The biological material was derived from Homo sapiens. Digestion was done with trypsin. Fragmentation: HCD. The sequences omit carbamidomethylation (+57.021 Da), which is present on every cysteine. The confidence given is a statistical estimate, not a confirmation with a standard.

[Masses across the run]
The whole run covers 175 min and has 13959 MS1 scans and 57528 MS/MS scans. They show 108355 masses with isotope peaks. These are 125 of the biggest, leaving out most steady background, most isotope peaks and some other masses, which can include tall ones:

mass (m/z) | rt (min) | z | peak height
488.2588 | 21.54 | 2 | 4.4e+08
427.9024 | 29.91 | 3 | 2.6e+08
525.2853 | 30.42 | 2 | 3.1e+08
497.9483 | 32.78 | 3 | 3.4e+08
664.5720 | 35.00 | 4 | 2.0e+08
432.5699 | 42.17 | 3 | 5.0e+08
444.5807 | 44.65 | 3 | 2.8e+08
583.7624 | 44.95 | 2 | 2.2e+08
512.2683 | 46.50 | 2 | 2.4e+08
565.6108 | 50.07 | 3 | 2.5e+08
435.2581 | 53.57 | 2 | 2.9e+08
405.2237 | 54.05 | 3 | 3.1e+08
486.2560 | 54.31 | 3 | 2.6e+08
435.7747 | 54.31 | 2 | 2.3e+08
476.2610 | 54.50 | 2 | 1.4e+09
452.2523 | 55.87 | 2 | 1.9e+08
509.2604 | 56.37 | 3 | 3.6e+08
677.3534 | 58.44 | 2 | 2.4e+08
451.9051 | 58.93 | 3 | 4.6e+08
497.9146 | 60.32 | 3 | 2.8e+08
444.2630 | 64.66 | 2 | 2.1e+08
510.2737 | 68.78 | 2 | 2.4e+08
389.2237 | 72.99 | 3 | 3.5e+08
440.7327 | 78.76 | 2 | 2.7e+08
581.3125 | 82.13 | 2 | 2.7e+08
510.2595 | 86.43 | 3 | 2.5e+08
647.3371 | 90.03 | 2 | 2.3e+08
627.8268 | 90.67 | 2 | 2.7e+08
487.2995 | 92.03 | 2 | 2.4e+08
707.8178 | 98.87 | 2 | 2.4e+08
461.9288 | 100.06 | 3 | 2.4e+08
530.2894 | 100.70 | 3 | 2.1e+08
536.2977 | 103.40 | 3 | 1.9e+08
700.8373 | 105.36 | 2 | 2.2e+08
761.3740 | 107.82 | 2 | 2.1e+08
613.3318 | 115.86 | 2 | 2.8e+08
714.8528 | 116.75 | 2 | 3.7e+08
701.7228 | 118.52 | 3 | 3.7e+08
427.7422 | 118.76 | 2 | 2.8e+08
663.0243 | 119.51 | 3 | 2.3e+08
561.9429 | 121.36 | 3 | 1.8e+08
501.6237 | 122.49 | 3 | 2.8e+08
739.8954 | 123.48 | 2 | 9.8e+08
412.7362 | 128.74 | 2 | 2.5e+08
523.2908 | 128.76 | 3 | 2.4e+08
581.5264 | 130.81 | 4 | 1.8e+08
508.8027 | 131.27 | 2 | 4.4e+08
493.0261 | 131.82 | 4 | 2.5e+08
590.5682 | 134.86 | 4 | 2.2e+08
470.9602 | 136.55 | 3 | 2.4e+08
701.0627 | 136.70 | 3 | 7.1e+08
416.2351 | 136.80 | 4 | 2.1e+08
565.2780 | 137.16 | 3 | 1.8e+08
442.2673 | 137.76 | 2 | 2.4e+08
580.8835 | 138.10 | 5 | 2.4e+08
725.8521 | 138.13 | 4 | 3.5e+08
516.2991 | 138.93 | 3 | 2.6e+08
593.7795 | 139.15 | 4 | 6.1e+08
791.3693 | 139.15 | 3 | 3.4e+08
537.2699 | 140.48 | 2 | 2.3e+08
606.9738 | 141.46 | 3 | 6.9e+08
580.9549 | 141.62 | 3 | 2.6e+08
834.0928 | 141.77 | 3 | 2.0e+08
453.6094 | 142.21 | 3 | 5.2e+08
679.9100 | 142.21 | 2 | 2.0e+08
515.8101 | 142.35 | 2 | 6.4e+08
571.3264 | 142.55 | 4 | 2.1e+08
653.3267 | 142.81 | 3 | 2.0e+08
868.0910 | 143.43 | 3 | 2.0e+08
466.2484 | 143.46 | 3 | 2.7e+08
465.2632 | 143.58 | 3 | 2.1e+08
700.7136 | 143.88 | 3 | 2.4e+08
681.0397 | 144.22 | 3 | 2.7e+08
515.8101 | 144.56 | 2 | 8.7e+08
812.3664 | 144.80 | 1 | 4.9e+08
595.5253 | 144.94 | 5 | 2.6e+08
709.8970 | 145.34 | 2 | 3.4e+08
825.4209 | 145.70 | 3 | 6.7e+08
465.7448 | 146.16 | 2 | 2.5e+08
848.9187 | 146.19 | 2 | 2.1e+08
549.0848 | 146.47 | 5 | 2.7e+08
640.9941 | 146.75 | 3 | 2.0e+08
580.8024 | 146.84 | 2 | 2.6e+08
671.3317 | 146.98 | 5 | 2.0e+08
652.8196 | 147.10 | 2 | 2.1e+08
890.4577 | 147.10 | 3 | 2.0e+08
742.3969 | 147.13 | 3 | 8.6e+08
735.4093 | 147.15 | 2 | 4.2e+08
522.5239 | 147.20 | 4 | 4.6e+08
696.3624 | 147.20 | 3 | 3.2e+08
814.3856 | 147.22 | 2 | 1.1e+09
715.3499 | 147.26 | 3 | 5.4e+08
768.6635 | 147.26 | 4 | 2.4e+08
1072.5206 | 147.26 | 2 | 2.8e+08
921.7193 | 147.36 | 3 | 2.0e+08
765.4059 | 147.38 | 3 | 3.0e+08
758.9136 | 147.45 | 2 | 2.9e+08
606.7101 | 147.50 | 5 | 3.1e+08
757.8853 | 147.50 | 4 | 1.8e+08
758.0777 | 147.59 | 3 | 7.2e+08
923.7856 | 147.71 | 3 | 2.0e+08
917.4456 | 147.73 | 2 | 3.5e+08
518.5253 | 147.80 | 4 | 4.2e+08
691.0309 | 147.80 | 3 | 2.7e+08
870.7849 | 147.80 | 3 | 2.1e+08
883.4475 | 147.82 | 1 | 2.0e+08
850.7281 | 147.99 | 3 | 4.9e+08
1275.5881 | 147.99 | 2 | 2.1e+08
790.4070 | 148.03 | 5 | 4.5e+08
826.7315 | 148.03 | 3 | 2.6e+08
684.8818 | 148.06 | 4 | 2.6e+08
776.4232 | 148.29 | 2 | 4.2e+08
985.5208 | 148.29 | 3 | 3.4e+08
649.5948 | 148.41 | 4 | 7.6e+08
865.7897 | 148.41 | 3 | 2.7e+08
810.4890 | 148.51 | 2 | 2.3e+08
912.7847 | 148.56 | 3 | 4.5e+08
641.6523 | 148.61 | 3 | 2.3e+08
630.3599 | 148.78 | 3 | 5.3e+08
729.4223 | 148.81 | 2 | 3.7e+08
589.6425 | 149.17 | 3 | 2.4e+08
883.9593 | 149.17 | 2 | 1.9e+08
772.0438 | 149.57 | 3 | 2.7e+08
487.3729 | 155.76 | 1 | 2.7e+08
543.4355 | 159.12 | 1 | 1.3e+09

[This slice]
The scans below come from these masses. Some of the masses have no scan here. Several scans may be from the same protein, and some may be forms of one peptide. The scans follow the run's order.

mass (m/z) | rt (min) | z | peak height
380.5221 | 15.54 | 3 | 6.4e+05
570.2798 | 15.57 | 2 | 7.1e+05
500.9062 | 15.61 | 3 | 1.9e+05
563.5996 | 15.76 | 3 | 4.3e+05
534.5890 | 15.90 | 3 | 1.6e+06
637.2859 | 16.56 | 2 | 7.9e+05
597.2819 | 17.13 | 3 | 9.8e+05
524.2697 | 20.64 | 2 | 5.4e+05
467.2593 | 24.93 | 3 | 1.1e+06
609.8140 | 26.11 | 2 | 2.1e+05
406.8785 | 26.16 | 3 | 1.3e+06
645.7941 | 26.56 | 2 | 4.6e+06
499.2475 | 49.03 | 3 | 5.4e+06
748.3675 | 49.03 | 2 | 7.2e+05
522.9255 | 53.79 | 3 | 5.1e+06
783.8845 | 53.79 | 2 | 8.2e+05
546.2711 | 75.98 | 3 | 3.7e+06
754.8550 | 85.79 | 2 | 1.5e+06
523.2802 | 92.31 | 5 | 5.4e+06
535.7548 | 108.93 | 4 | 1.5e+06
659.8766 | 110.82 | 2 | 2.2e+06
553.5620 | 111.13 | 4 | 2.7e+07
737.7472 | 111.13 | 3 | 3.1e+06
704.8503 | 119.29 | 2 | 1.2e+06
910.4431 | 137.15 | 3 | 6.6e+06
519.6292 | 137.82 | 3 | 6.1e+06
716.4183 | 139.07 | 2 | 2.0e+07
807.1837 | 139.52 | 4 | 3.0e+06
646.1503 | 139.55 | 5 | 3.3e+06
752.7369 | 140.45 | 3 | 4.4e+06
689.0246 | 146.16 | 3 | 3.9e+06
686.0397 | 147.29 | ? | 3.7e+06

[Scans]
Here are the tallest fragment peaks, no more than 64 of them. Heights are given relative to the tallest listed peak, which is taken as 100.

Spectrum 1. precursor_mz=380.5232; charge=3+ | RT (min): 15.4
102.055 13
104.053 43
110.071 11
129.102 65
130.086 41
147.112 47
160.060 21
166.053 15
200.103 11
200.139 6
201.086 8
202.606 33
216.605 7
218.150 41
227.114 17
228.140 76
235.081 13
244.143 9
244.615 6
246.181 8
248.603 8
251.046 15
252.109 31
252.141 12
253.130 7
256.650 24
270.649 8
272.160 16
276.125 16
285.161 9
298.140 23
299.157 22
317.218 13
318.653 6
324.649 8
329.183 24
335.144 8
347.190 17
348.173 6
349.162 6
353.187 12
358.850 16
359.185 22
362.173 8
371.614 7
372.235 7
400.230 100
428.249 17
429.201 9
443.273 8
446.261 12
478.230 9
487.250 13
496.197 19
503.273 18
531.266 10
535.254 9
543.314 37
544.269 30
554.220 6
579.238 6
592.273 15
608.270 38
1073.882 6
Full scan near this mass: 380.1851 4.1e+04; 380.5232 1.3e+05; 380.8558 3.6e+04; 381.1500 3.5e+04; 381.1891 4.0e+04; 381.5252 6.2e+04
Top hit: NHPM[Oxidation]TPEAVK 99%
From: Peroxisomal multifunctional enzyme type 2 (HSD17B4, P51659)
Fragment annotation: 129.102 [y1-H2O], 147.112 [y1], 104.053 [Imm-M], 130.086 [y1-NH3], 543.314 [y5], 252.109 [b2], 298.140 [internal PEA], 496.197 [b4], 428.249 [y4-H2O], 272.160 [y5++], 317.218 [y3], 235.081 [b2-NH3], 102.055 [Imm-E], 446.261 [y4], 110.071 [Imm-H], 246.181 [y2], 248.603 [b4++], 579.238 [b5-H2O], 349.162 [b3]

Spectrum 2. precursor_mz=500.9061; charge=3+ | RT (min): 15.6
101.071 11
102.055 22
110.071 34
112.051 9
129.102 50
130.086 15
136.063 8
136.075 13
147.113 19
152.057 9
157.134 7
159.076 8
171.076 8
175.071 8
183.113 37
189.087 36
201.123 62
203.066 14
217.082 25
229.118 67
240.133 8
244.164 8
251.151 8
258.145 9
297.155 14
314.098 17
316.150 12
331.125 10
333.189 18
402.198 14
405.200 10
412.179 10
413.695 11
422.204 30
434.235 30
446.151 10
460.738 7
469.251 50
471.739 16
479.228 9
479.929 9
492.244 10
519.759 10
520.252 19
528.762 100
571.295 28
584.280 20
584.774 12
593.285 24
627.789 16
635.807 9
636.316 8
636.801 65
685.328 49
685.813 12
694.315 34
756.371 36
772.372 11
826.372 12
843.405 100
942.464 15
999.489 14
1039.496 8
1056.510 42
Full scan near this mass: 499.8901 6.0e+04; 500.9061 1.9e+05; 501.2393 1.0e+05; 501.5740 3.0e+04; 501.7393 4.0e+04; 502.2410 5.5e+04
Top hit: IDSEGGVSANHTSRA 99%
From: Peroxisomal multifunctional enzyme type 2 (HSD17B4, P51659)
Fragment annotation: 528.762 [y11++], 843.405 [y8], 229.118 [b2], 636.801 [y13++], 201.123 [a2], 685.328 [y6], 1056.510 [y11], 756.371 [y7], 189.087 [internal TS], 110.071 [Imm-H], 694.315 [y14++], 422.204 [y8++], 434.235 [y4], 571.295 [y5], 217.082 [internal SE], 593.285 [y12++], 102.055 [Imm-E], 584.280 [y12-H2O++], 520.252 [y11-NH3++], 333.189 [y3], 471.739 [y9++], 627.789 [y13-H2O++], 942.464 [y9], 203.066 [internal DS], 999.489 [y10], 685.813 [y14-NH3++], 316.150 [b3], 584.774 [b12++], 826.372 [y8-NH3], 413.695 [y8-NH3++], 331.125 [internal SEGG], 519.759 [y11-H2O++], 258.145 [internal VSA], 171.076 [internal TS-H2O], 159.076 [internal SA], 175.071 [internal DS-CO], 1039.496 [y11-NH3], 240.133 [internal VSA-H2O]

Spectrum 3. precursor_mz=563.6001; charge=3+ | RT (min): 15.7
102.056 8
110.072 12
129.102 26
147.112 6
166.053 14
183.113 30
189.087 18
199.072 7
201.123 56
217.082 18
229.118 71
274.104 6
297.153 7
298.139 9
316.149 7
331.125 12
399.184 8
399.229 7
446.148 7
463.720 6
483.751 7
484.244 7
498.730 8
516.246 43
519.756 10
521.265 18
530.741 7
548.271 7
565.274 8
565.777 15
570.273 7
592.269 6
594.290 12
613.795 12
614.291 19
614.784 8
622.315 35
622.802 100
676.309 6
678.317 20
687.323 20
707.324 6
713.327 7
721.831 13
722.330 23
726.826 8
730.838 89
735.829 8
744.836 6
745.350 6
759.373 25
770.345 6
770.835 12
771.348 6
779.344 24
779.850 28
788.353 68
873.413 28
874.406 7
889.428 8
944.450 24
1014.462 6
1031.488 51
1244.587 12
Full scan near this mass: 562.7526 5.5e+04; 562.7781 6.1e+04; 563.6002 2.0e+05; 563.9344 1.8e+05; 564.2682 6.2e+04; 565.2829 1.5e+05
Against scan 2, this peptide measures about 188.08 Da heavier. Recurring here: that scan's b2 and b3. Shifted by that mass: scan 2's y3 to 521.265 (y5 here), y4 to 622.315 (y6 here), y5 to 759.373 (y7 here), y6 to 873.413 (y8 here), y7 to 944.450 (y9 here).
Top hit: IDSEGGVSANHTSRATS 99%
From: Peroxisomal multifunctional enzyme type 2 (HSD17B4, P51659)
Fragment annotation: 622.802 [y13++], 730.838 [y15++], 229.118 [b2], 788.353 [y16++], 201.123 [a2], 1031.488 [y10], 516.246 [y10++], 622.315 [y6], 779.850 [y16-H2O++ iso1], 873.413 [y8], 759.373 [y7], 779.344 [y16-H2O++], 944.450 [y9], 722.330 [y15-NH3++], 678.317 [y14-H2O++], 687.323 [y14++], 614.291 [y13-NH3++], 217.082 [internal SE], 521.265 [y5], 189.087 [y2-H2O], 565.777 [y11++], 721.831 [y15-H2O++], 613.795 [y13-H2O++], 594.290 [y12++], 1244.587 [y13], 110.072 [Imm-H], 331.125 [internal SEGG], 298.139 [b3-H2O], 102.056 [Imm-E], 199.072 [internal SE-H2O], 316.149 [b3], 463.720 [y9-H2O++], 274.104 [internal SEG], 1014.462 [y10-NH3]

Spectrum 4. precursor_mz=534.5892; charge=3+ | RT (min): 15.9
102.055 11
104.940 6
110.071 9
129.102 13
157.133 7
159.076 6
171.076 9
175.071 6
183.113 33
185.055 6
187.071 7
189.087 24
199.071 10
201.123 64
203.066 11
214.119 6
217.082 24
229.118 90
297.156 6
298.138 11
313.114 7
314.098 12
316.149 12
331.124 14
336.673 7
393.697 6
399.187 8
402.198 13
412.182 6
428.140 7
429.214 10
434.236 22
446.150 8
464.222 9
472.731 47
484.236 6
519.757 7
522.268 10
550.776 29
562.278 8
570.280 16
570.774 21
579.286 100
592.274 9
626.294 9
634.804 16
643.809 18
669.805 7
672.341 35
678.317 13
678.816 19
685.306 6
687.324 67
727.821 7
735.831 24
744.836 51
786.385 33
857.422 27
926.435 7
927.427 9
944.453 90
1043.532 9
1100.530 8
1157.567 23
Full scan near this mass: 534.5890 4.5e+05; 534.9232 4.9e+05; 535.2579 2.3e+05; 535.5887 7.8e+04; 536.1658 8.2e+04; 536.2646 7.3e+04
Against scan 3, the neutral mass is about 87.03 Da lighter. The peaks in common include scan 3's b2 and b3. Shifted by that mass: scan 3's y5 to 434.236 (y4 here), y7 to 672.341 (y6 here), y8 to 786.385 (y7 here), y9 to 857.422 (y8 here), y10 to 944.453 (y9 here).
Top hit: IDSEGGVSANHTSRAT 99%
From: Peroxisomal multifunctional enzyme type 2 (HSD17B4, P51659)
Fragment annotation: 579.286 [y12++], 944.453 [y9], 229.118 [b2], 687.324 [y14++], 201.123 [a2], 744.836 [y15++], 472.731 [y9++], 672.341 [y6], 786.385 [y7], 550.776 [y11++], 857.422 [y8], 735.831 [y15-H2O++], 217.082 [internal SE], 189.087 [internal TS], 1157.567 [y12], 434.236 [y4], 570.774 [y12-NH3++], 678.816 [y14-NH3++], 643.809 [y13++], 570.280 [y12-H2O++], 634.804 [y13-H2O++], 331.124 [internal SEGG], 678.317 [y14-H2O++], 316.149 [b3], 298.138 [b3-H2O], 102.055 [y1-H2O], 203.066 [internal DS], 522.268 [y10++], 429.214 [y8++], 199.071 [internal SE-H2O], 110.071 [Imm-H], 1043.532 [y10], 171.076 [internal TS-H2O], 927.427 [y9-NH3], 464.222 [y9-NH3++], 926.435 [y9-H2O], 187.071 [internal EG], 336.673 [y6++], 175.071 [internal DS-CO], 185.055 [internal DS-H2O], 159.076 [internal SA], 214.119 [internal GGV], 393.697 [y7++]

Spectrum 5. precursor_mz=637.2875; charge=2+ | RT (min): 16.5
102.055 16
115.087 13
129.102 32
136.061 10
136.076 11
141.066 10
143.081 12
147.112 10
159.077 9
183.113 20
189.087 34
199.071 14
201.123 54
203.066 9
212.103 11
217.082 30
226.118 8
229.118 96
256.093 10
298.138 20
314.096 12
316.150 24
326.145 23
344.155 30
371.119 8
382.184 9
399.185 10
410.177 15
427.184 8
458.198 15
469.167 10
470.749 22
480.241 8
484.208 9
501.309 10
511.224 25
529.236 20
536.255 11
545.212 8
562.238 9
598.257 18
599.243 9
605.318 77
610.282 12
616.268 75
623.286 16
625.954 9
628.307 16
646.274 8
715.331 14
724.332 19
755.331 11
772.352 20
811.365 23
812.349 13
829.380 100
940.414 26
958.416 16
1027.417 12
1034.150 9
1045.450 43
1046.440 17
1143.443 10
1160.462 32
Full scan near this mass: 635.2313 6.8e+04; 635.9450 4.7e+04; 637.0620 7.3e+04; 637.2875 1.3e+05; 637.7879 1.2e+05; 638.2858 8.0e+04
Against scan 2, this peptide measures about 227.14 Da lighter. Recurring here: that scan's b2 and b3. Moved by the same mass: scan 2's y5 to 344.155 (y3 here), y6 to 458.198 (y4 here), y7 to 529.236 (y5 here), y8 to 616.268 (y6 here), y9 to 715.331 (y7 here).
Top hit: IDSEGGVSANHTS 99%
From: Peroxisomal multifunctional enzyme type 2 (HSD17B4, P51659)
Fragment annotation: 829.380 [y9], 229.118 [b2], 616.268 [y6], 201.123 [a2], 1045.450 [y11], 189.087 [y2-H2O], 1160.462 [y12], 344.155 [y3], 217.082 [internal SE], 940.414 [y10-H2O], 511.224 [y5-H2O], 316.150 [b3], 811.365 [y9-H2O], 326.145 [y3-H2O], 772.352 [y8], 298.138 [b3-H2O], 529.236 [y5], 598.257 [y6-H2O], 958.416 [y10], 102.055 [Imm-E], 458.198 [y4], 410.177 [internal SANH], 199.071 [internal SE-H2O], 715.331 [y7], 812.349 [y9-NH3], 755.331 [y8-NH3], 141.066 [internal SA-H2O], 1143.443 [y12-NH3], 599.243 [y6-NH3], 203.066 [internal DS], 159.077 [internal SA], 484.208 [b5-H2O], 427.184 [b4-H2O]

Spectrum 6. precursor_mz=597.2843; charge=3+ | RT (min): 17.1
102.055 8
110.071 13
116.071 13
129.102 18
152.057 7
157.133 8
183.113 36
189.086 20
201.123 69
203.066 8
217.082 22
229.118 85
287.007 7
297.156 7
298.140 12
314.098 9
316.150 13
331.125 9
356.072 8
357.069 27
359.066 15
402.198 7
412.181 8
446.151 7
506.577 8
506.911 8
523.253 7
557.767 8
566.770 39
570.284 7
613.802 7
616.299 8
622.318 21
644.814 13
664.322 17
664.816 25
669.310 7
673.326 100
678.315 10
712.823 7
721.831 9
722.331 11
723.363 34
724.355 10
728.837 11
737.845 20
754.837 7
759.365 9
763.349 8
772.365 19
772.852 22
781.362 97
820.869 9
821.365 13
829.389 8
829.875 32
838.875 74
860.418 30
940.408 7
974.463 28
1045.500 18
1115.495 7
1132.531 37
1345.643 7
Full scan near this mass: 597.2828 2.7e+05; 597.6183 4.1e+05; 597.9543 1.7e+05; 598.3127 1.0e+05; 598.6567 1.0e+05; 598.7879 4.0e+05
Compared with scan 3, the neutral mass is about 101.05 Da heavier. The peaks in common include scan 3's b2 and b3. Moved by the same mass: scan 3's y5 to 622.318 (y6 here), y6 to 723.363 (y7 here), y7 to 860.418 (y8 here), y8 to 974.463 (y9 here), y9 to 1045.500 (y10 here).
Top hit: IDSEGGVSANHTSRATST 90%
From: Peroxisomal multifunctional enzyme type 2 (HSD17B4, P51659)
Fragment annotation: 673.326 [y14++], 781.362 [y16++], 229.118 [b2], 838.875 [y17++], 201.123 [a2], 566.770 [y11++], 1132.531 [y11], 723.363 [y7], 829.875 [y17-H2O++], 860.418 [y8], 974.463 [y9], 664.816 [y14-NH3++], 772.852 [y16-NH3++], 217.082 [internal SE], 622.318 [y6], 737.845 [y15++], 189.086 [y2-H2O], 1045.500 [y10], 664.322 [y14-H2O++], 316.150 [b3], 644.814 [y13++], 110.071 [Imm-H], 298.140 [b3-H2O], 728.837 [y15-H2O++], 331.125 [internal SEGG], 203.066 [internal DS], 557.767 [y11-H2O++], 102.055 [y1-H2O], 616.299 [y12++], 523.253 [y10++], 1345.643 [y14], 1115.495 [y11-NH3]

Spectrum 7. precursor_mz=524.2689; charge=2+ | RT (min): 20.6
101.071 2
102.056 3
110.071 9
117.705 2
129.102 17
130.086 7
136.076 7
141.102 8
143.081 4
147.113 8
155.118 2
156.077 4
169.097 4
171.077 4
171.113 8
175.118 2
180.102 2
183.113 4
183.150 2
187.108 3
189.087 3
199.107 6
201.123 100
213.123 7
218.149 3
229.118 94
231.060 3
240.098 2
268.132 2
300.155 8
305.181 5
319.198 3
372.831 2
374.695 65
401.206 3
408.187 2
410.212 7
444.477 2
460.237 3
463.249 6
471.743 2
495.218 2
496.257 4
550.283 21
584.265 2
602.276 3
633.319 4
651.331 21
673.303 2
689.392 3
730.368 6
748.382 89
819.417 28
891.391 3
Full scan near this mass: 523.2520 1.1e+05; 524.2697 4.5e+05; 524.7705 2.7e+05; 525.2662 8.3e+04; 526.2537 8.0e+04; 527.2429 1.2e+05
Top hit: DLAPTSGTSAK 99%
From: Peroxisomal multifunctional enzyme type 2 (HSD17B4, P51659)
Fragment annotation: 201.123 [a2], 229.118 [b2], 748.382 [y8], 374.695 [y8++], 819.417 [y9], 550.283 [y6], 651.331 [y7], 129.102 [y1-H2O], 141.102 [internal AP-CO], 147.113 [y1], 300.155 [b3], 171.113 [internal PT-CO], 130.086 [y1-NH3], 410.212 [y9++], 730.368 [y8-H2O], 463.249 [y5], 199.107 [internal PT], 305.181 [y3], 169.097 [internal AP], 633.319 [y7-H2O], 171.077 [internal TS-H2O], 218.149 [y2], 401.206 [y9-H2O++], 189.087 [internal TS]

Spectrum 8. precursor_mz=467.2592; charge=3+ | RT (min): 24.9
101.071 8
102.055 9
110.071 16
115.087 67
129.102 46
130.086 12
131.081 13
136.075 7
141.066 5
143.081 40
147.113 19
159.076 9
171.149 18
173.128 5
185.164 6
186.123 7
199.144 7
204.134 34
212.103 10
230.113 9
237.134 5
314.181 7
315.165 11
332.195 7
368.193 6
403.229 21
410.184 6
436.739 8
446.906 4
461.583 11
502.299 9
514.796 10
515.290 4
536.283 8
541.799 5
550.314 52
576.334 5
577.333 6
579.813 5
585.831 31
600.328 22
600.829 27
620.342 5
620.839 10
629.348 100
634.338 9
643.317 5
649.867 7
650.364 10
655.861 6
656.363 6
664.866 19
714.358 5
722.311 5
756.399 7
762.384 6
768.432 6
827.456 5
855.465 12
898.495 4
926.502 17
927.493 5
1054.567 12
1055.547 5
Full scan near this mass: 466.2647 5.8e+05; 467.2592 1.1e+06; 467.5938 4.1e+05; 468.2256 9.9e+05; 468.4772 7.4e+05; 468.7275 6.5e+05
Top hit: AASAAQRELVAQGK 99%
From: Talin-1 (TLN1, Q9Y490)
Fragment annotation: 629.348 [y12++], 115.087 [a2], 550.314 [y10++], 129.102 [y1-H2O], 143.081 [b2], 204.134 [y2], 585.831 [y11++], 403.229 [y4], 664.866 [y13++], 147.113 [y1], 131.081 [internal AS-CO], 130.086 [y1-NH3], 461.583 [prec-NH3+++], 315.165 [y3-NH3], 212.103 [b3-H2O], 620.839 [y12-NH3++], 514.796 [y9++], 502.299 [y5], 102.055 [Imm-E], 230.113 [b3], 159.076 [internal AS], 101.071 [Imm-Q], 314.181 [y3-H2O], 332.195 [y3], 186.123 [y2-H2O], 656.363 [y13-H2O++ iso1], 655.861 [y13-H2O++], 620.342 [y12-H2O++], 541.799 [y10-NH3++], 141.066 [internal AS-H2O]

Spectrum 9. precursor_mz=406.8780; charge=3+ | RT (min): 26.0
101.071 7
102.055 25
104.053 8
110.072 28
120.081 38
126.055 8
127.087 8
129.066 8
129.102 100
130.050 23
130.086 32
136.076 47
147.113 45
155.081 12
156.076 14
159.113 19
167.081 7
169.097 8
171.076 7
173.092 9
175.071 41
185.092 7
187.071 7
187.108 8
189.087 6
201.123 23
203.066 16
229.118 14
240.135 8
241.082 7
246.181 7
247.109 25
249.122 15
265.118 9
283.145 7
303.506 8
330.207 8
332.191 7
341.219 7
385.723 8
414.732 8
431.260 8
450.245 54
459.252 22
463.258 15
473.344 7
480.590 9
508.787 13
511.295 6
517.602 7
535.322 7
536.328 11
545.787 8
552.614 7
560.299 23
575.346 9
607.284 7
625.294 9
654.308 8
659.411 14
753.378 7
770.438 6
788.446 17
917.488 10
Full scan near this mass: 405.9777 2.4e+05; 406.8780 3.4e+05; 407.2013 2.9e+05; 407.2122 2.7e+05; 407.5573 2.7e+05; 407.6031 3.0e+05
Top hit: DSVEEGEKVVK 99%
From: Peroxisomal multifunctional enzyme type 2 (HSD17B4, P51659)
Fragment annotation: 129.102 [y1-H2O], 450.245 [y8-H2O++], 147.113 [y1], 175.071 [a2], 130.086 [y1-NH3], 102.055 [Imm-E], 459.252 [y8++], 788.446 [y7], 203.066 [b2], 659.411 [y6], 508.787 [y9++], 917.488 [y8], 385.723 [y7-H2O++], 330.207 [y6++], 246.181 [y2], 473.344 [y4], 770.438 [y7-H2O]

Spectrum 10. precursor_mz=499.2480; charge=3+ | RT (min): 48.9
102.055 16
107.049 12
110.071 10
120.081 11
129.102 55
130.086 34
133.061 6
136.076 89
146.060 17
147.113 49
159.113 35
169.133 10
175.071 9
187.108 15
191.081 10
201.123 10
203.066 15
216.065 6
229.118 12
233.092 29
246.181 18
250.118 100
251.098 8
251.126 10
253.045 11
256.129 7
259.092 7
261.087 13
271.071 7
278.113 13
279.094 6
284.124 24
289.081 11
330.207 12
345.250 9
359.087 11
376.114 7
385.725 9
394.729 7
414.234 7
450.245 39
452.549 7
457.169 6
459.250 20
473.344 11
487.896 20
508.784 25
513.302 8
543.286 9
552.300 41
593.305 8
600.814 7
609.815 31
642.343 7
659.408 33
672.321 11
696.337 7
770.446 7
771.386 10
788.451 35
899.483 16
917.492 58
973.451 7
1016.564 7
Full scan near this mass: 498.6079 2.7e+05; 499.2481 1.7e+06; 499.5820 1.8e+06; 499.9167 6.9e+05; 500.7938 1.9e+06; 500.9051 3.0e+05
Relative to scan 9, the neutral mass is about 277.11 Da heavier. Shared peaks include scan 9's y2, y4, y6, y6++, y7, y8, y8++ and y9++.
Top hit: NYDSVEEGEKVVK 99%
From: Peroxisomal multifunctional enzyme type 2 (HSD17B4, P51659)
Fragment annotation: 250.118 [a2], 136.076 [Imm-Y], 917.492 [y8], 129.102 [y1-H2O], 147.113 [y1], 552.300 [y10++], 450.245 [y8-H2O++], 159.113 [internal SV-CO], 788.451 [y7], 130.086 [y1-NH3], 659.408 [y6], 609.815 [y11++], 508.784 [y9++], 459.250 [y8++], 246.181 [y2], 102.055 [Imm-E], 899.483 [y8-H2O], 203.066 [internal DS], 187.108 [internal SV], 261.087 [b2-NH3], 278.113 [b2], 330.207 [y6++], 229.118 [internal VE], 473.344 [y4], 201.123 [internal VE-CO], 175.071 [internal DS-CO], 345.250 [y3], 385.725 [y7-H2O++], 414.234 [internal GEKV], 376.114 [b3-NH3], 259.092 [internal EE], 770.446 [y7-H2O], 394.729 [y7++], 600.814 [y11-H2O++], 1016.564 [y9]

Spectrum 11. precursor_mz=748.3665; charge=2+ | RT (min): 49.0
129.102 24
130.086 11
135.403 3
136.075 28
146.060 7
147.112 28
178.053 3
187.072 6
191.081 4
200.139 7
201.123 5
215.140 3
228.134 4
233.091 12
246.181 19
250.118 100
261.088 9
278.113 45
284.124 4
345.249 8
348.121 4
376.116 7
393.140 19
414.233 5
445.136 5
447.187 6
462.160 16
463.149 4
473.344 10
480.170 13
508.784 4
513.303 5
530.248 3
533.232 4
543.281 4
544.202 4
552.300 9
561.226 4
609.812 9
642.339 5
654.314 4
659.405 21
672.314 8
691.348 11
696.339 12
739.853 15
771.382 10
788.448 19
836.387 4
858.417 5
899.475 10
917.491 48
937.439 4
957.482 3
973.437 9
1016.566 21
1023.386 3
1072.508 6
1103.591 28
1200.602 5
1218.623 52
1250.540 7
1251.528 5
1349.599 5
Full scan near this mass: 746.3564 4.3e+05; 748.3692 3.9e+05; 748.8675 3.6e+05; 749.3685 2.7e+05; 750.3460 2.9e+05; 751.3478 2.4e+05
Same neutral mass as scan 10, at another charge and at about the same time. The peaks in common include scan 10's y4, y6, y7, y8, y9, y9++, y10++ and y11++.
Top hit: NYDSVEEGEKVVK 99%
From: Peroxisomal multifunctional enzyme type 2 (HSD17B4, P51659)
Fragment annotation: 250.118 [a2], 1218.623 [y11], 917.491 [y8], 278.113 [b2], 136.075 [Imm-Y], 1103.591 [y10], 147.112 [y1], 129.102 [y1-H2O], 659.405 [y6], 1016.566 [y9], 393.140 [b3], 788.448 [y7], 246.181 [y2], 462.160 [b4-H2O], 739.853 [prec-NH3++], 480.170 [b4], 691.348 [y12++], 130.086 [y1-NH3], 473.344 [y4], 899.475 [y8-H2O], 609.812 [y11++], 552.300 [y10++], 261.088 [b2-NH3], 345.249 [y3], 376.116 [b3-NH3], 1250.540 [b11], 187.072 [internal EG], 1200.602 [y11-H2O], 414.233 [internal GEKV], 561.226 [b5-H2O], 508.784 [y9++], 463.149 [b4-NH3], 1023.386 [b9]

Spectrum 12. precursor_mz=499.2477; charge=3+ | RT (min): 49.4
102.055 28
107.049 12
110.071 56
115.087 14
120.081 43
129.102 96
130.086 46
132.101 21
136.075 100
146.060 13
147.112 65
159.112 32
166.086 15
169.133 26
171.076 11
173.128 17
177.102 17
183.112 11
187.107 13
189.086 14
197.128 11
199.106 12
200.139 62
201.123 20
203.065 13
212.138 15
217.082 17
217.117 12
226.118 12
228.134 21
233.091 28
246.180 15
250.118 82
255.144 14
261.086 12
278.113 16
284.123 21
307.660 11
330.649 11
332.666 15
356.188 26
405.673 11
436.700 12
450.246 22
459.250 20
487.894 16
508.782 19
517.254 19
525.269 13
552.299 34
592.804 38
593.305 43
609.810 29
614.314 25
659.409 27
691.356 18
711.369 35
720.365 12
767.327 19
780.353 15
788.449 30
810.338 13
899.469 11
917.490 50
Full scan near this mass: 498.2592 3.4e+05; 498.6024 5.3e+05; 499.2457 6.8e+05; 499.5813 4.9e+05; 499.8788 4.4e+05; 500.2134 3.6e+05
The same precursor as scan 10. The peaks in common include that scan's y2, y6, y7, y8, y8++, y9++, y10++ and y11++.
Top hit: NYDSVEEGEKVVK 99%
From: Peroxisomal multifunctional enzyme type 2 (HSD17B4, P51659)
Fragment annotation: 136.075 [Imm-Y], 129.102 [y1-H2O], 250.118 [a2], 147.112 [y1], 917.490 [y8], 130.086 [y1-NH3], 552.299 [y10++], 788.449 [y7], 609.810 [y11++], 102.055 [Imm-E], 659.409 [y6], 450.246 [y8-H2O++], 459.250 [y8++], 508.782 [y9++], 173.128 [y3++], 278.113 [b2], 246.180 [y2], 261.086 [b2-NH3], 899.469 [y8-H2O]

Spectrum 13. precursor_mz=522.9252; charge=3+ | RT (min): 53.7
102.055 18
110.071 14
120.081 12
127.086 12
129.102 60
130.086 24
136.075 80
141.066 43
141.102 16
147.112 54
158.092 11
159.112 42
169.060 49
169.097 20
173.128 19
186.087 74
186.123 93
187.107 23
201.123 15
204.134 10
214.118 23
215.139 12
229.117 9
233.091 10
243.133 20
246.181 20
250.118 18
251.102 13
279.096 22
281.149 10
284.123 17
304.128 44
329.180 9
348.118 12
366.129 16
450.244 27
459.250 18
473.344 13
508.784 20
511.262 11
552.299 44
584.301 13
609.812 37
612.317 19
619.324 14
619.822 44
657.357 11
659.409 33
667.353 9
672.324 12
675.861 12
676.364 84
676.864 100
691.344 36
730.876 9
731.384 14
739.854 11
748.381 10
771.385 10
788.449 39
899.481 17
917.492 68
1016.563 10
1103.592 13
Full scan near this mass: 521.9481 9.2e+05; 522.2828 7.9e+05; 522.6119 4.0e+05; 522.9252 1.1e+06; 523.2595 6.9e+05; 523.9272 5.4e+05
Relative to scan 10, this peptide measures about 71.03 Da heavier. Shared peaks include that scan's y6, y7, y8, y8++, y9, y9++, y10++ and y11++.
Top hit: ANYDSVEEGEKVVK 99%
From: Peroxisomal multifunctional enzyme type 2 (HSD17B4, P51659)
Fragment annotation: 136.075 [Imm-Y], 186.087 [b2], 917.492 [y8], 129.102 [y1-H2O], 147.112 [y1], 169.060 [b2-NH3], 552.299 [y10++], 159.112 [internal SV-CO], 788.449 [y7], 609.812 [y11++], 691.344 [y12++], 659.409 [y6], 450.244 [y8-H2O++], 130.086 [y1-NH3], 187.107 [internal SV], 279.096 [internal YD], 246.181 [y2], 169.097 [internal SV-H2O], 508.784 [y9++], 173.128 [y3++], 459.250 [y8++], 102.055 [Imm-E], 899.481 [y8-H2O], 366.129 [internal YDS], 201.123 [internal VE-CO], 1103.592 [y10], 473.344 [y4], 251.102 [internal YD-CO], 348.118 [internal YDS-H2O], 739.854 [y13-NH3++], 158.092 [a2], 1016.563 [y9], 229.117 [internal VE]

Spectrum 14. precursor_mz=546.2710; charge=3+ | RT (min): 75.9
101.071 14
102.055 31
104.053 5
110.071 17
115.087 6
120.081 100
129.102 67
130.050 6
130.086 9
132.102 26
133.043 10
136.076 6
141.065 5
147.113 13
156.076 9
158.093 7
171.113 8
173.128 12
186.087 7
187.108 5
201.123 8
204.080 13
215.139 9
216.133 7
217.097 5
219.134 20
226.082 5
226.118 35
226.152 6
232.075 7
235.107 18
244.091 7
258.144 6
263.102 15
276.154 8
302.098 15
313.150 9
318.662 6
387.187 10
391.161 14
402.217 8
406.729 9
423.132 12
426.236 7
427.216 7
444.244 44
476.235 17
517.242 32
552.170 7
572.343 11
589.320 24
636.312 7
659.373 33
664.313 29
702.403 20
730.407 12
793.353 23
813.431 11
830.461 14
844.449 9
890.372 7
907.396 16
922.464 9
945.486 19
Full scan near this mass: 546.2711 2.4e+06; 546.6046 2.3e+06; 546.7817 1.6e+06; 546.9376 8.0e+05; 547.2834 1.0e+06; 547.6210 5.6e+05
Top hit: KICDFENASKPQSI 99%
From: Peroxisomal multifunctional enzyme type 2 (HSD17B4, P51659)
Fragment annotation: 120.081 [Imm-F], 444.244 [y4], 226.118 [internal PQ], 659.373 [y6], 517.242 [b4], 102.055 [Imm-E], 664.313 [b5], 132.102 [y1], 793.353 [b6], 219.134 [y2], 235.107 [internal DF-CO], 907.396 [b7], 263.102 [internal DF], 391.161 [internal FEN], 101.071 [Imm-Q], 423.132 [internal CDF], 730.407 [y7], 572.343 [y5], 133.043 [Imm-C(cam)], 313.150 [internal PQS], 844.449 [y8], 201.123 [y2-H2O], 402.217 [b3], 427.216 [y4-NH3], 890.372 [b7-NH3], 186.087 [internal NA], 426.236 [y4-H2O], 158.093 [internal NA-CO], 216.133 [internal SK], 244.091 [internal EN], 636.312 [a5], 226.082 [internal EN-H2O]

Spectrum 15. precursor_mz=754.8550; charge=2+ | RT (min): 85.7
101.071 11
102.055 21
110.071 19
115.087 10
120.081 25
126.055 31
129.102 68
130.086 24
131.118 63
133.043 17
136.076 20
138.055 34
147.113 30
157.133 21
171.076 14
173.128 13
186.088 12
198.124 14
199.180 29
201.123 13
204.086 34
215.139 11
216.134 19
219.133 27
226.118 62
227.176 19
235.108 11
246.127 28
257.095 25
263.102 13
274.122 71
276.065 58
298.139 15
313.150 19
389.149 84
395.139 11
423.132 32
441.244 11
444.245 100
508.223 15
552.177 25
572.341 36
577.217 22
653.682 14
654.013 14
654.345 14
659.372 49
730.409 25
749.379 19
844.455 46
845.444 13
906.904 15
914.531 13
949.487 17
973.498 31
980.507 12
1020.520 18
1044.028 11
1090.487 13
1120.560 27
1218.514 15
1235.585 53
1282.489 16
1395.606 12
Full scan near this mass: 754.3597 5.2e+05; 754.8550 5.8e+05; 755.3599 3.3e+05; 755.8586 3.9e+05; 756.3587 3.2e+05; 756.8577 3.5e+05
Compared with scan 14, the neutral mass is about 128.10 Da lighter. Shared peaks include that scan's y2, y4, y5, y6, y7 and y8. Shifted by that mass: scan 14's b3 to 274.122 (b2 here), b4 to 389.149 (b3 here).
Top hit: ICDFENASKPQSI 99%
From: Peroxisomal multifunctional enzyme type 2 (HSD17B4, P51659)
Fragment annotation: 444.245 [y4], 389.149 [b3], 274.122 [b2], 1235.585 [y11], 659.372 [y6], 844.455 [y8], 572.341 [y5], 423.132 [internal CDF], 973.498 [y9], 246.127 [a2], 1120.560 [y10], 219.133 [y2], 552.177 [internal CDFE], 730.409 [y7], 120.081 [Imm-F], 102.055 [Imm-E], 313.150 [internal PQS], 133.043 [Imm-C(cam)], 201.123 [y2-H2O], 1395.606 [y12], 101.071 [Imm-Q], 441.244 [internal SKPQ]

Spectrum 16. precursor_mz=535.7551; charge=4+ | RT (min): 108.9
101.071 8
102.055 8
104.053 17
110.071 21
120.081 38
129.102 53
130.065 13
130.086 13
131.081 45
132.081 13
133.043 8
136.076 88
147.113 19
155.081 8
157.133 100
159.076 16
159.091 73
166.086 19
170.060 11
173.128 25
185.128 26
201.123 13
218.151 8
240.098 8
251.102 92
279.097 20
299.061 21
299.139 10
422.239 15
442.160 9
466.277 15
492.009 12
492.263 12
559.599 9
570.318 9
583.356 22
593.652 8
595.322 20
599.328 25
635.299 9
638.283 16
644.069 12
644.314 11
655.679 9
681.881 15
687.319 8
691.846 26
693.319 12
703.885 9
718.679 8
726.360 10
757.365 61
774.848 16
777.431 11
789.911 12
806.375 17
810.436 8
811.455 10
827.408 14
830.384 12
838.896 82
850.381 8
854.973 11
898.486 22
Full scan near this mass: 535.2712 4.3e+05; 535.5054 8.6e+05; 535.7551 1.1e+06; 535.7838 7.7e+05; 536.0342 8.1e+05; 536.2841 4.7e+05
Top hit: ALDYYMLRNGDTMEYRK picked at isotope +1 99%
From: Talin-1 (TLN1, Q9Y490)
Fragment annotation: 157.133 [a2], 136.076 [Imm-Y], 838.896 [y13++], 757.365 [y12++], 129.102 [y1-H2O], 691.846 [y11++], 185.128 [b2], 595.322 [y4], 147.113 [y1], 104.053 [Imm-M], 466.277 [y3], 827.408 [y6], 130.086 [y1-NH3], 830.384 [y13-NH3++], 726.360 [y5], 442.160 [internal DYY], 635.299 [y10++], 559.599 [y13+++], 102.055 [Imm-E]

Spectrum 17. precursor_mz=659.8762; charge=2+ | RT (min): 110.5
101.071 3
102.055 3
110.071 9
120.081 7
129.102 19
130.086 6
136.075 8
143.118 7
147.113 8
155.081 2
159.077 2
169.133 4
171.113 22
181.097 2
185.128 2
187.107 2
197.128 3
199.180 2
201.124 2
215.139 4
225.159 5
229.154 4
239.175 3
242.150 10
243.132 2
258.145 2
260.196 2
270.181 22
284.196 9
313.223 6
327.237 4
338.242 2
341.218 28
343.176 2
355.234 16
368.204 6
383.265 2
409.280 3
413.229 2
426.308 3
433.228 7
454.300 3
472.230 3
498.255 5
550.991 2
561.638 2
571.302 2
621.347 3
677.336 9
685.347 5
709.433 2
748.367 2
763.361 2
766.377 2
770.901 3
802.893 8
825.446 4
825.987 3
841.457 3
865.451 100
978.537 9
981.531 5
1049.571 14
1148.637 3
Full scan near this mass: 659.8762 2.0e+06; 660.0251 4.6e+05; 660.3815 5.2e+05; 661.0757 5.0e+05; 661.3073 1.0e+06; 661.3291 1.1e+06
Top hit: VAVAIPNRPPDAV 85%
From: Peroxisomal multifunctional enzyme type 2 (HSD17B4, P51659)
Fragment annotation: 865.451 [y8], 341.218 [b4], 270.181 [b3], 171.113 [b2], 355.234 [internal AVAI], 1049.571 [y10], 242.150 [internal AVA], 978.537 [y9], 677.336 [internal PNRPPD], 284.196 [internal VAI], 143.118 [a2], 433.228 [y8++], 313.223 [a4], 368.204 [internal PNR], 498.255 [y5], 426.308 [a5], 454.300 [b5], 1148.637 [y11], 185.128 [internal AI]

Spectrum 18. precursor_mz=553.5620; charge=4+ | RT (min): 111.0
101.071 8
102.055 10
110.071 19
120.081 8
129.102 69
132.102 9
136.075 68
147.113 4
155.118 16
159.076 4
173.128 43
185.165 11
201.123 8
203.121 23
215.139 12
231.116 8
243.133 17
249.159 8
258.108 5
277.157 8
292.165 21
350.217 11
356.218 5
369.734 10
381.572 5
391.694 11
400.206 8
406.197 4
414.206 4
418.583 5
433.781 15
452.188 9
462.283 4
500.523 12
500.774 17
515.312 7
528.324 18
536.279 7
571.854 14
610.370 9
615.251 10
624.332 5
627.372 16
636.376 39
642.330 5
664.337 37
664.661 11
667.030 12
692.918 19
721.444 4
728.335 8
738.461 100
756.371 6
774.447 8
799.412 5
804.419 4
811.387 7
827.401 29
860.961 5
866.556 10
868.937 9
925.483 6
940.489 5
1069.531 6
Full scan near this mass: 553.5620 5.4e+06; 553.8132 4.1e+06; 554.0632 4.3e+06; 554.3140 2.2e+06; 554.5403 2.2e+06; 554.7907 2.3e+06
Top hit: VLHGEQYLELYKPLPRAGK 99%
From: Peroxisomal multifunctional enzyme type 2 (HSD17B4, P51659)
Fragment annotation: 738.461 [y7], 129.102 [y1-H2O], 136.075 [Imm-Y], 636.376 [y11++], 664.337 [b6], 827.401 [b7], 292.165 [internal YK], 692.918 [y12++], 110.071 [Imm-H], 528.324 [y5], 500.774 [y17++++ iso1], 243.133 [internal LE], 627.372 [y11-H2O++], 433.781 [y8++], 571.854 [y10++], 500.523 [y17++++], 215.139 [internal LE-CO], 667.030 [y17+++], 185.165 [a2], 350.217 [b3], 369.734 [y7++], 102.055 [Imm-E], 866.556 [y8], 452.188 [internal HGEQ], 774.447 [y13++], 101.071 [Imm-Q], 515.312 [y9++], 536.279 [b5], 1069.531 [b9], 356.218 [internal LEL], 799.412 [a7], 381.572 [y10+++], 258.108 [internal EQ], 940.489 [b8], 406.197 [internal YLE], 414.206 [b7++], 147.113 [y1], 462.283 [y12+++]

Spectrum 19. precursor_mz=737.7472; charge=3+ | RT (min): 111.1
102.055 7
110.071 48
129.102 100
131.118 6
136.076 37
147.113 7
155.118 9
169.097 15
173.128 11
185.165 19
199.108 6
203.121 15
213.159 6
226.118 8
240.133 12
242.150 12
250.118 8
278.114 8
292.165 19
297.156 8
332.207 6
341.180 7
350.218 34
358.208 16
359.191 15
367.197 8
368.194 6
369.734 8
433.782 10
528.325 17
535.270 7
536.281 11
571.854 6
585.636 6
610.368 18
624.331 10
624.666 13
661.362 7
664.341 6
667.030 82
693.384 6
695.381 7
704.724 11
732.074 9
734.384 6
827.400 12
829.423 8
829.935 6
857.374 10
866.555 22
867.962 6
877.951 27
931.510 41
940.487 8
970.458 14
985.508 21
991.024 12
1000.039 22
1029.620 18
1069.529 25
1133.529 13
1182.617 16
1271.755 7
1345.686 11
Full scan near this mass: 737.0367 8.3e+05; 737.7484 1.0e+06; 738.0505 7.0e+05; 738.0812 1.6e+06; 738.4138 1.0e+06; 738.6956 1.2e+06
Same neutral mass as scan 18, at another charge and at about the same time. Shared peaks include scan 18's b9, y1, y5, y7++, y8, y8++, y10++ and y17+++.
Top hit: VLHGEQYLELYKPLPRAGK 99%
From: Peroxisomal multifunctional enzyme type 2 (HSD17B4, P51659)
Fragment annotation: 129.102 [y1-H2O], 667.030 [y17+++], 110.071 [Imm-H], 931.510 [y16++], 136.076 [Imm-Y], 350.218 [b3], 1069.529 [b9], 866.555 [y8], 1000.039 [y17++], 292.165 [internal YK], 185.165 [a2], 1029.620 [y9], 528.325 [y5], 1182.617 [b10], 827.400 [b7], 1345.686 [b11], 536.281 [b5], 704.724 [y18+++], 433.782 [y8++], 732.074 [prec-NH3+++], 940.487 [b8], 369.734 [y7++], 147.113 [y1], 535.270 [b9++], 102.055 [Imm-E], 1271.755 [y11], 664.341 [b6], 332.207 [b3-H2O], 213.159 [b2], 571.854 [y10++]

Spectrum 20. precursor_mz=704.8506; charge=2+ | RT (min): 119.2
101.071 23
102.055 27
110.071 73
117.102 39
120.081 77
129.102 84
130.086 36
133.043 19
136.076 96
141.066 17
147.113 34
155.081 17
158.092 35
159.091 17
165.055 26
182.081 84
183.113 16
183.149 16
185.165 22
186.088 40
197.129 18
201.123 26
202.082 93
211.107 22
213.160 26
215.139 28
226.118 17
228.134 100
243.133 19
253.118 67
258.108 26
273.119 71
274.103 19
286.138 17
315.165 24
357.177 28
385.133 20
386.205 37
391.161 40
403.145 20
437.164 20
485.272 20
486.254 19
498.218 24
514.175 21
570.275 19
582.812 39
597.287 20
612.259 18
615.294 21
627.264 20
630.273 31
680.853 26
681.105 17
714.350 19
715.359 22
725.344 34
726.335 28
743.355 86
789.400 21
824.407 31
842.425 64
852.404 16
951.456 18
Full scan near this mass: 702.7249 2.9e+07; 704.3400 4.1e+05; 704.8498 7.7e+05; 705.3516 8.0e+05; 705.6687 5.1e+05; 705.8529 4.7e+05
Top hit: VQETGDIVISNAY 99%
From: Peroxisomal multifunctional enzyme type 2 (HSD17B4, P51659)
Fragment annotation: 228.134 [b2], 136.076 [Imm-Y], 743.355 [b7], 182.081 [y1], 273.119 [internal SNA], 253.118 [y2], 842.425 [b8], 386.205 [internal ISNA], 725.344 [b7-H2O], 630.273 [b6], 824.407 [b8-H2O], 357.177 [b3], 726.335 [b7-NH3], 102.055 [Imm-E], 498.218 [b5-NH3], 315.165 [internal ISN], 101.071 [Imm-Q], 211.107 [b2-NH3], 715.359 [a7], 403.145 [internal ETGD], 437.164 [y4-NH3], 274.103 [internal TGD], 612.259 [b6-H2O], 286.138 [internal GDI]

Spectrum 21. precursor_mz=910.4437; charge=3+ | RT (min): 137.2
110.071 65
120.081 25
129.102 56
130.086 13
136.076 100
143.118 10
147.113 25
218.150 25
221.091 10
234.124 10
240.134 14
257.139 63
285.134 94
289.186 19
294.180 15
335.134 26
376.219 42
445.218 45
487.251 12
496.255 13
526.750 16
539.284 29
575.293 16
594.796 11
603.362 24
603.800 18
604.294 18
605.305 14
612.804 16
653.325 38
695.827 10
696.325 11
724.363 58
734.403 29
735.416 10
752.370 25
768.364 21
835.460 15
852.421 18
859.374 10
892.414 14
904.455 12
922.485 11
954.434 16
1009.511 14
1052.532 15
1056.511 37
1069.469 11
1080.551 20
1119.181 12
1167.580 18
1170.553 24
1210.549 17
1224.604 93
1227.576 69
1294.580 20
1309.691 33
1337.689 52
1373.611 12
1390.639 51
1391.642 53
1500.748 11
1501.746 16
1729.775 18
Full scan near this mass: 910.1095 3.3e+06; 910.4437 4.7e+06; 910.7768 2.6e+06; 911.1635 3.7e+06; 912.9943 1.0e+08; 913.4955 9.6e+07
Top hit: YGRIIMTSSASGIYGNFGQANYSAAK picked at isotope +2 99%
From: Peroxisomal multifunctional enzyme type 2 (HSD17B4, P51659)
Fragment annotation: 136.076 [Imm-Y], 1224.604 [b12], 1227.576 [y12], 724.363 [y7], 129.102 [y1-H2O], 1391.642 [y13 iso1], 1337.689 [b13], 1390.639 [y13], 376.219 [y4], 653.325 [y6], 1056.511 [y10], 1309.691 [a13], 539.284 [y5], 734.403 [b6], 335.134 [internal YGN], 120.081 [Imm-F], 752.370 [y14++], 147.113 [y1], 218.150 [y2], 1170.553 [y11], 603.362 [b5], 1080.551 [b10], 289.186 [y3], 852.421 [y8], 603.800 [b12-H2O++], 1167.580 [b11], 604.294 [b12-NH3++], 1210.549 [y12-NH3], 612.804 [b12++], 1501.746 [b14 iso1], 575.293 [b11-H2O++], 892.414 [y9-NH3], 1009.511 [b9], 496.255 [b9-H2O++], 130.086 [y1-NH3], 1373.611 [y13-NH3], 922.485 [b8], 1500.748 [b14], 696.325 [y13++ iso1], 221.091 [b2], 695.827 [y13++]

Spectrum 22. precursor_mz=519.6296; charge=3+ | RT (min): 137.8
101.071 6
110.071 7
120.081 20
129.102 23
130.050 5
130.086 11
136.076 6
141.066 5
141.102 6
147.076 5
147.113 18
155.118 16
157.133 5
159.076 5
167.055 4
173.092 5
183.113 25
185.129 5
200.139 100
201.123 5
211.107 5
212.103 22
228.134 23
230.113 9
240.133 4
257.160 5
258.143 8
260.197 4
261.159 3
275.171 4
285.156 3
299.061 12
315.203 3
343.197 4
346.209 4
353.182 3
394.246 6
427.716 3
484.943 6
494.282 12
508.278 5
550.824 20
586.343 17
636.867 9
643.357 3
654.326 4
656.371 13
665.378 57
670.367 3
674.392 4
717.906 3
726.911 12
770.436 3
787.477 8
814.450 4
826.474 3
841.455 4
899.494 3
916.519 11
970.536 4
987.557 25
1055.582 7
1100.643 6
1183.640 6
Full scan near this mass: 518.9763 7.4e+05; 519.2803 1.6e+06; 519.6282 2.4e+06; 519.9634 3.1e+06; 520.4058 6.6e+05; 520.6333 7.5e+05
Top hit: NLGTALAELRTAAQK 99%
From: Talin-1 (TLN1, Q9Y490)
Fragment annotation: 200.139 [a2], 665.378 [y13++], 987.557 [y9], 228.134 [b2], 129.102 [y1-H2O], 212.103 [internal GTA-H2O], 550.824 [y10++], 147.113 [y1], 586.343 [y11++], 494.282 [y9++], 916.519 [y8], 130.086 [y1-NH3], 230.113 [internal GTA], 636.867 [y12++], 787.477 [y7], 258.143 [y2-NH3], 394.246 [y7++], 1100.643 [y10], 101.071 [Imm-Q], 141.066 [internal GT-H2O], 185.129 [internal AL], 211.107 [b2-NH3], 157.133 [internal AL-CO], 159.076 [internal GT], 257.160 [a3], 173.092 [internal TA], 674.392 [y6], 275.171 [y2], 346.209 [y3], 970.536 [y9-NH3], 343.197 [internal LGTA], 285.156 [b3], 899.494 [y8-NH3]

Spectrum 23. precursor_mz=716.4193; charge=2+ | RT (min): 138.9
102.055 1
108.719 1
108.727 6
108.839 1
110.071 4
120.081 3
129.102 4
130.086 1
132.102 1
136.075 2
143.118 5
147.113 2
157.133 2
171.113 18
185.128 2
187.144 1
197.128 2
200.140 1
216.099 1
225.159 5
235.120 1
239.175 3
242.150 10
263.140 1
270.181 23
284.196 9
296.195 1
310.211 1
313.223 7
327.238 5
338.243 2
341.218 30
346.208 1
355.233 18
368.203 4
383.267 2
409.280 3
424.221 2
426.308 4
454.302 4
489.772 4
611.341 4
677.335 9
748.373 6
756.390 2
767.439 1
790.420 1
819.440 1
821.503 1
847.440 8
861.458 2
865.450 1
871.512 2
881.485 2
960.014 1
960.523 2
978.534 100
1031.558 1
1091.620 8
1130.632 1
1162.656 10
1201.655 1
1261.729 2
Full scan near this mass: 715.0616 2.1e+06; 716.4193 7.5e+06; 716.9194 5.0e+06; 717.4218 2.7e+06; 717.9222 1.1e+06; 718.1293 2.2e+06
Compared with scan 17, this peptide measures about 113.09 Da heavier. The peaks in common include that scan's b2, b3, b4 and b5. Shifted by that mass, divided by the ion's charge: that scan's y5 to 611.341 (y6 here), y8 to 978.534 (y9 here), y8++ to 489.772 (y9++ here), y9 to 1091.620 (y10 here), y10 to 1162.656 (y11 here).
Top hit: VAVAIPNRPPDAVL 99%
From: Peroxisomal multifunctional enzyme type 2 (HSD17B4, P51659)
Fragment annotation: 978.534 [y9], 341.218 [b4], 270.181 [b3], 171.113 [b2], 355.233 [internal AVAI], 1162.656 [y11], 242.150 [internal AVA], 284.196 [y3-H2O], 677.335 [internal PNRPPD], 1091.620 [y10], 313.223 [a4], 143.118 [a2], 454.302 [b5], 368.203 [internal PNR], 426.308 [a5], 611.341 [y6], 489.772 [y9++], 157.133 [internal AI-CO], 960.523 [y9-H2O], 185.128 [internal AI], 1261.729 [y12], 881.485 [y8], 1130.632 [b11], 132.102 [y1], 821.503 [b8], 767.439 [y7]

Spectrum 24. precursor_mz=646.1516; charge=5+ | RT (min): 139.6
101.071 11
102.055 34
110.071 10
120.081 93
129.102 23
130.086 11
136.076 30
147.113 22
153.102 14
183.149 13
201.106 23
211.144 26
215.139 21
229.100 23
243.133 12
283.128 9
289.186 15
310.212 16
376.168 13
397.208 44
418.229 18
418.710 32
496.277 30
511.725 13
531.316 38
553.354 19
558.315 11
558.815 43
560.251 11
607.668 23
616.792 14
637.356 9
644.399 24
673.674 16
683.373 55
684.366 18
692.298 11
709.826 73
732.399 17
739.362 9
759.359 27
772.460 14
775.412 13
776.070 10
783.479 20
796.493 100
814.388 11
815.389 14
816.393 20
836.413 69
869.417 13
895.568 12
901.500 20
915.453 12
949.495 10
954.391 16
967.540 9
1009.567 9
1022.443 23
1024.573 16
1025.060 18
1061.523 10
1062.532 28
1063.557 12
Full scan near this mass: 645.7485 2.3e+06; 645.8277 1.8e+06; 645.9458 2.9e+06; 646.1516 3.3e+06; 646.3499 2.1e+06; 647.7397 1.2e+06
Top hit: LEQLKPRAKPKEADESLNFEEQILEAAK picked at isotope +2 85%
From: Talin-1 (TLN1, Q9Y490)
Fragment annotation: 120.081 [Imm-F], 683.373 [b18+++], 531.316 [y5], 102.055 [Imm-E], 644.399 [y6], 607.668 [b16+++], 201.106 [y4-NH3++], 129.102 [y1-H2O], 147.113 [y1], 215.139 [a2], 901.500 [y8], 418.229 [y4], 732.399 [b19+++], 1024.573 [b18++], 289.186 [y3], 772.460 [y7], 775.412 [b20+++], 243.133 [b2], 101.071 [Imm-Q], 130.086 [y1-NH3], 967.540 [b17++]

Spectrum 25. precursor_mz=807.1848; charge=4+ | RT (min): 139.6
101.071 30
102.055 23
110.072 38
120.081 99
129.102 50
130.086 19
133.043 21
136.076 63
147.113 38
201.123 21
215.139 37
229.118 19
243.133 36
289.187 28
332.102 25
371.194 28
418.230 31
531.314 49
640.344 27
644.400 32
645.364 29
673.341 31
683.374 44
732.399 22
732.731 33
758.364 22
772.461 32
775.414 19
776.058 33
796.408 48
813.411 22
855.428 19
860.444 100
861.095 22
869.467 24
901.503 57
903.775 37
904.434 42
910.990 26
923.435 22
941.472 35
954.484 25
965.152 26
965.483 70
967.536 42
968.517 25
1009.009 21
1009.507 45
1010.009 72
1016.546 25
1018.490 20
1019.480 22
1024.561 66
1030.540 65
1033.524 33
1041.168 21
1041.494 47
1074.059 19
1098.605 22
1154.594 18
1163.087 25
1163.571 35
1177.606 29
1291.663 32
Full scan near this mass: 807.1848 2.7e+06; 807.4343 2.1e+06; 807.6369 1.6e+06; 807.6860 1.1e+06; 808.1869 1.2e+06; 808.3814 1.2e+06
Top hit: LEQLKPRAKPKEADESLNFEEQILEAAK picked at isotope +1 90%
From: Talin-1 (TLN1, Q9Y490)
Fragment annotation: 120.081 [Imm-F], 1024.561 [b18++], 1030.540 [y9], 901.503 [y8], 129.102 [y1-H2O], 531.314 [y5], 683.374 [b18+++], 967.536 [b17++], 147.113 [y1], 215.139 [a2], 243.133 [b2], 732.731 [b19+++ iso1], 644.400 [y6], 1291.663 [y11], 772.461 [y7], 418.230 [y4], 101.071 [Imm-Q], 645.364 [b17+++], 1177.606 [y10], 289.187 [y3], 371.194 [b3], 910.990 [b16++], 102.055 [Imm-E], 732.399 [b19+++], 201.123 [y2-NH3], 775.414 [b20+++], 130.086 [y1-NH3]

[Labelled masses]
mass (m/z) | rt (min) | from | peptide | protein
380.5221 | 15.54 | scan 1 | NHPM[Oxidation]TPEAVK | HSD17B4
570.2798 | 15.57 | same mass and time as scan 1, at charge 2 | NHPM[Oxidation]TPEAVK | HSD17B4
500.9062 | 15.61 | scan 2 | IDSEGGVSANHTSRA | HSD17B4
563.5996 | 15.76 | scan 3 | IDSEGGVSANHTSRATS | HSD17B4
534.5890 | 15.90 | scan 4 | IDSEGGVSANHTSRAT | HSD17B4
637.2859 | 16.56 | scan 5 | IDSEGGVSANHTS | HSD17B4
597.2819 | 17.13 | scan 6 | IDSEGGVSANHTSRATST | HSD17B4
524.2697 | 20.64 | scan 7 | DLAPTSGTSAK | HSD17B4
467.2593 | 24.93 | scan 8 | AASAAQRELVAQGK | TLN1
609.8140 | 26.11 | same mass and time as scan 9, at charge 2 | DSVEEGEKVVK | HSD17B4
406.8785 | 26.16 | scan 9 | DSVEEGEKVVK | HSD17B4
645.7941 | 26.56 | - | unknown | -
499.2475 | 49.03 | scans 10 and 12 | NYDSVEEGEKVVK | HSD17B4
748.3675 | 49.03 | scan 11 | NYDSVEEGEKVVK | HSD17B4
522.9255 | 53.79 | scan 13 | ANYDSVEEGEKVVK | HSD17B4
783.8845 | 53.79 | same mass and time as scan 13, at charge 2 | ANYDSVEEGEKVVK | HSD17B4
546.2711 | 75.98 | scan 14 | KICDFENASKPQSI | HSD17B4
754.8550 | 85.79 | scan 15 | ICDFENASKPQSI | HSD17B4
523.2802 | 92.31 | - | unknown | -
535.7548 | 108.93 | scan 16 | ALDYYMLRNGDTMEYRK picked at isotope +1 | TLN1
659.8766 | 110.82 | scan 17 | VAVAIPNRPPDAV | HSD17B4
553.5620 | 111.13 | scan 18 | VLHGEQYLELYKPLPRAGK | HSD17B4
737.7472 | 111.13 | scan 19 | VLHGEQYLELYKPLPRAGK | HSD17B4
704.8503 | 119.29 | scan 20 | VQETGDIVISNAY | HSD17B4
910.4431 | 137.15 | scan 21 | YGRIIMTSSASGIYGNFGQANYSAAK picked at isotope +2 | HSD17B4
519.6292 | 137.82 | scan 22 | NLGTALAELRTAAQK | TLN1
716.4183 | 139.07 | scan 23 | VAVAIPNRPPDAVL | HSD17B4
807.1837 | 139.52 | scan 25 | LEQLKPRAKPKEADESLNFEEQILEAAK picked at isotope +1 | TLN1
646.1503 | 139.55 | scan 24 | LEQLKPRAKPKEADESLNFEEQILEAAK picked at isotope +2 | TLN1
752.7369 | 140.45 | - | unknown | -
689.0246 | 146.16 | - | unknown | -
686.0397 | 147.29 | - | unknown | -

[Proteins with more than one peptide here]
- Scans 1, 2, 3, 4, 5, 6, 7, 9, 10, 11, 12, 13, 14, 15, 17, 18, 19, 20, 21 and 23: 17 peptides of Peroxisomal multifunctional enzyme type 2 (HSD17B4, P51659). These scans cover residues 71-84, 143-168, 261-270, 275-288, 302-319, 404-422, 480-493, 590-602 and 604-614 of its 736 residues.
- Scans 8, 16, 22, 24 and 25: 4 peptides of Talin-1 (TLN1, Q9Y490). These scans cover residues 67-83, 1026-1040, 2323-2350 and 2362-2375 of its 2541 residues.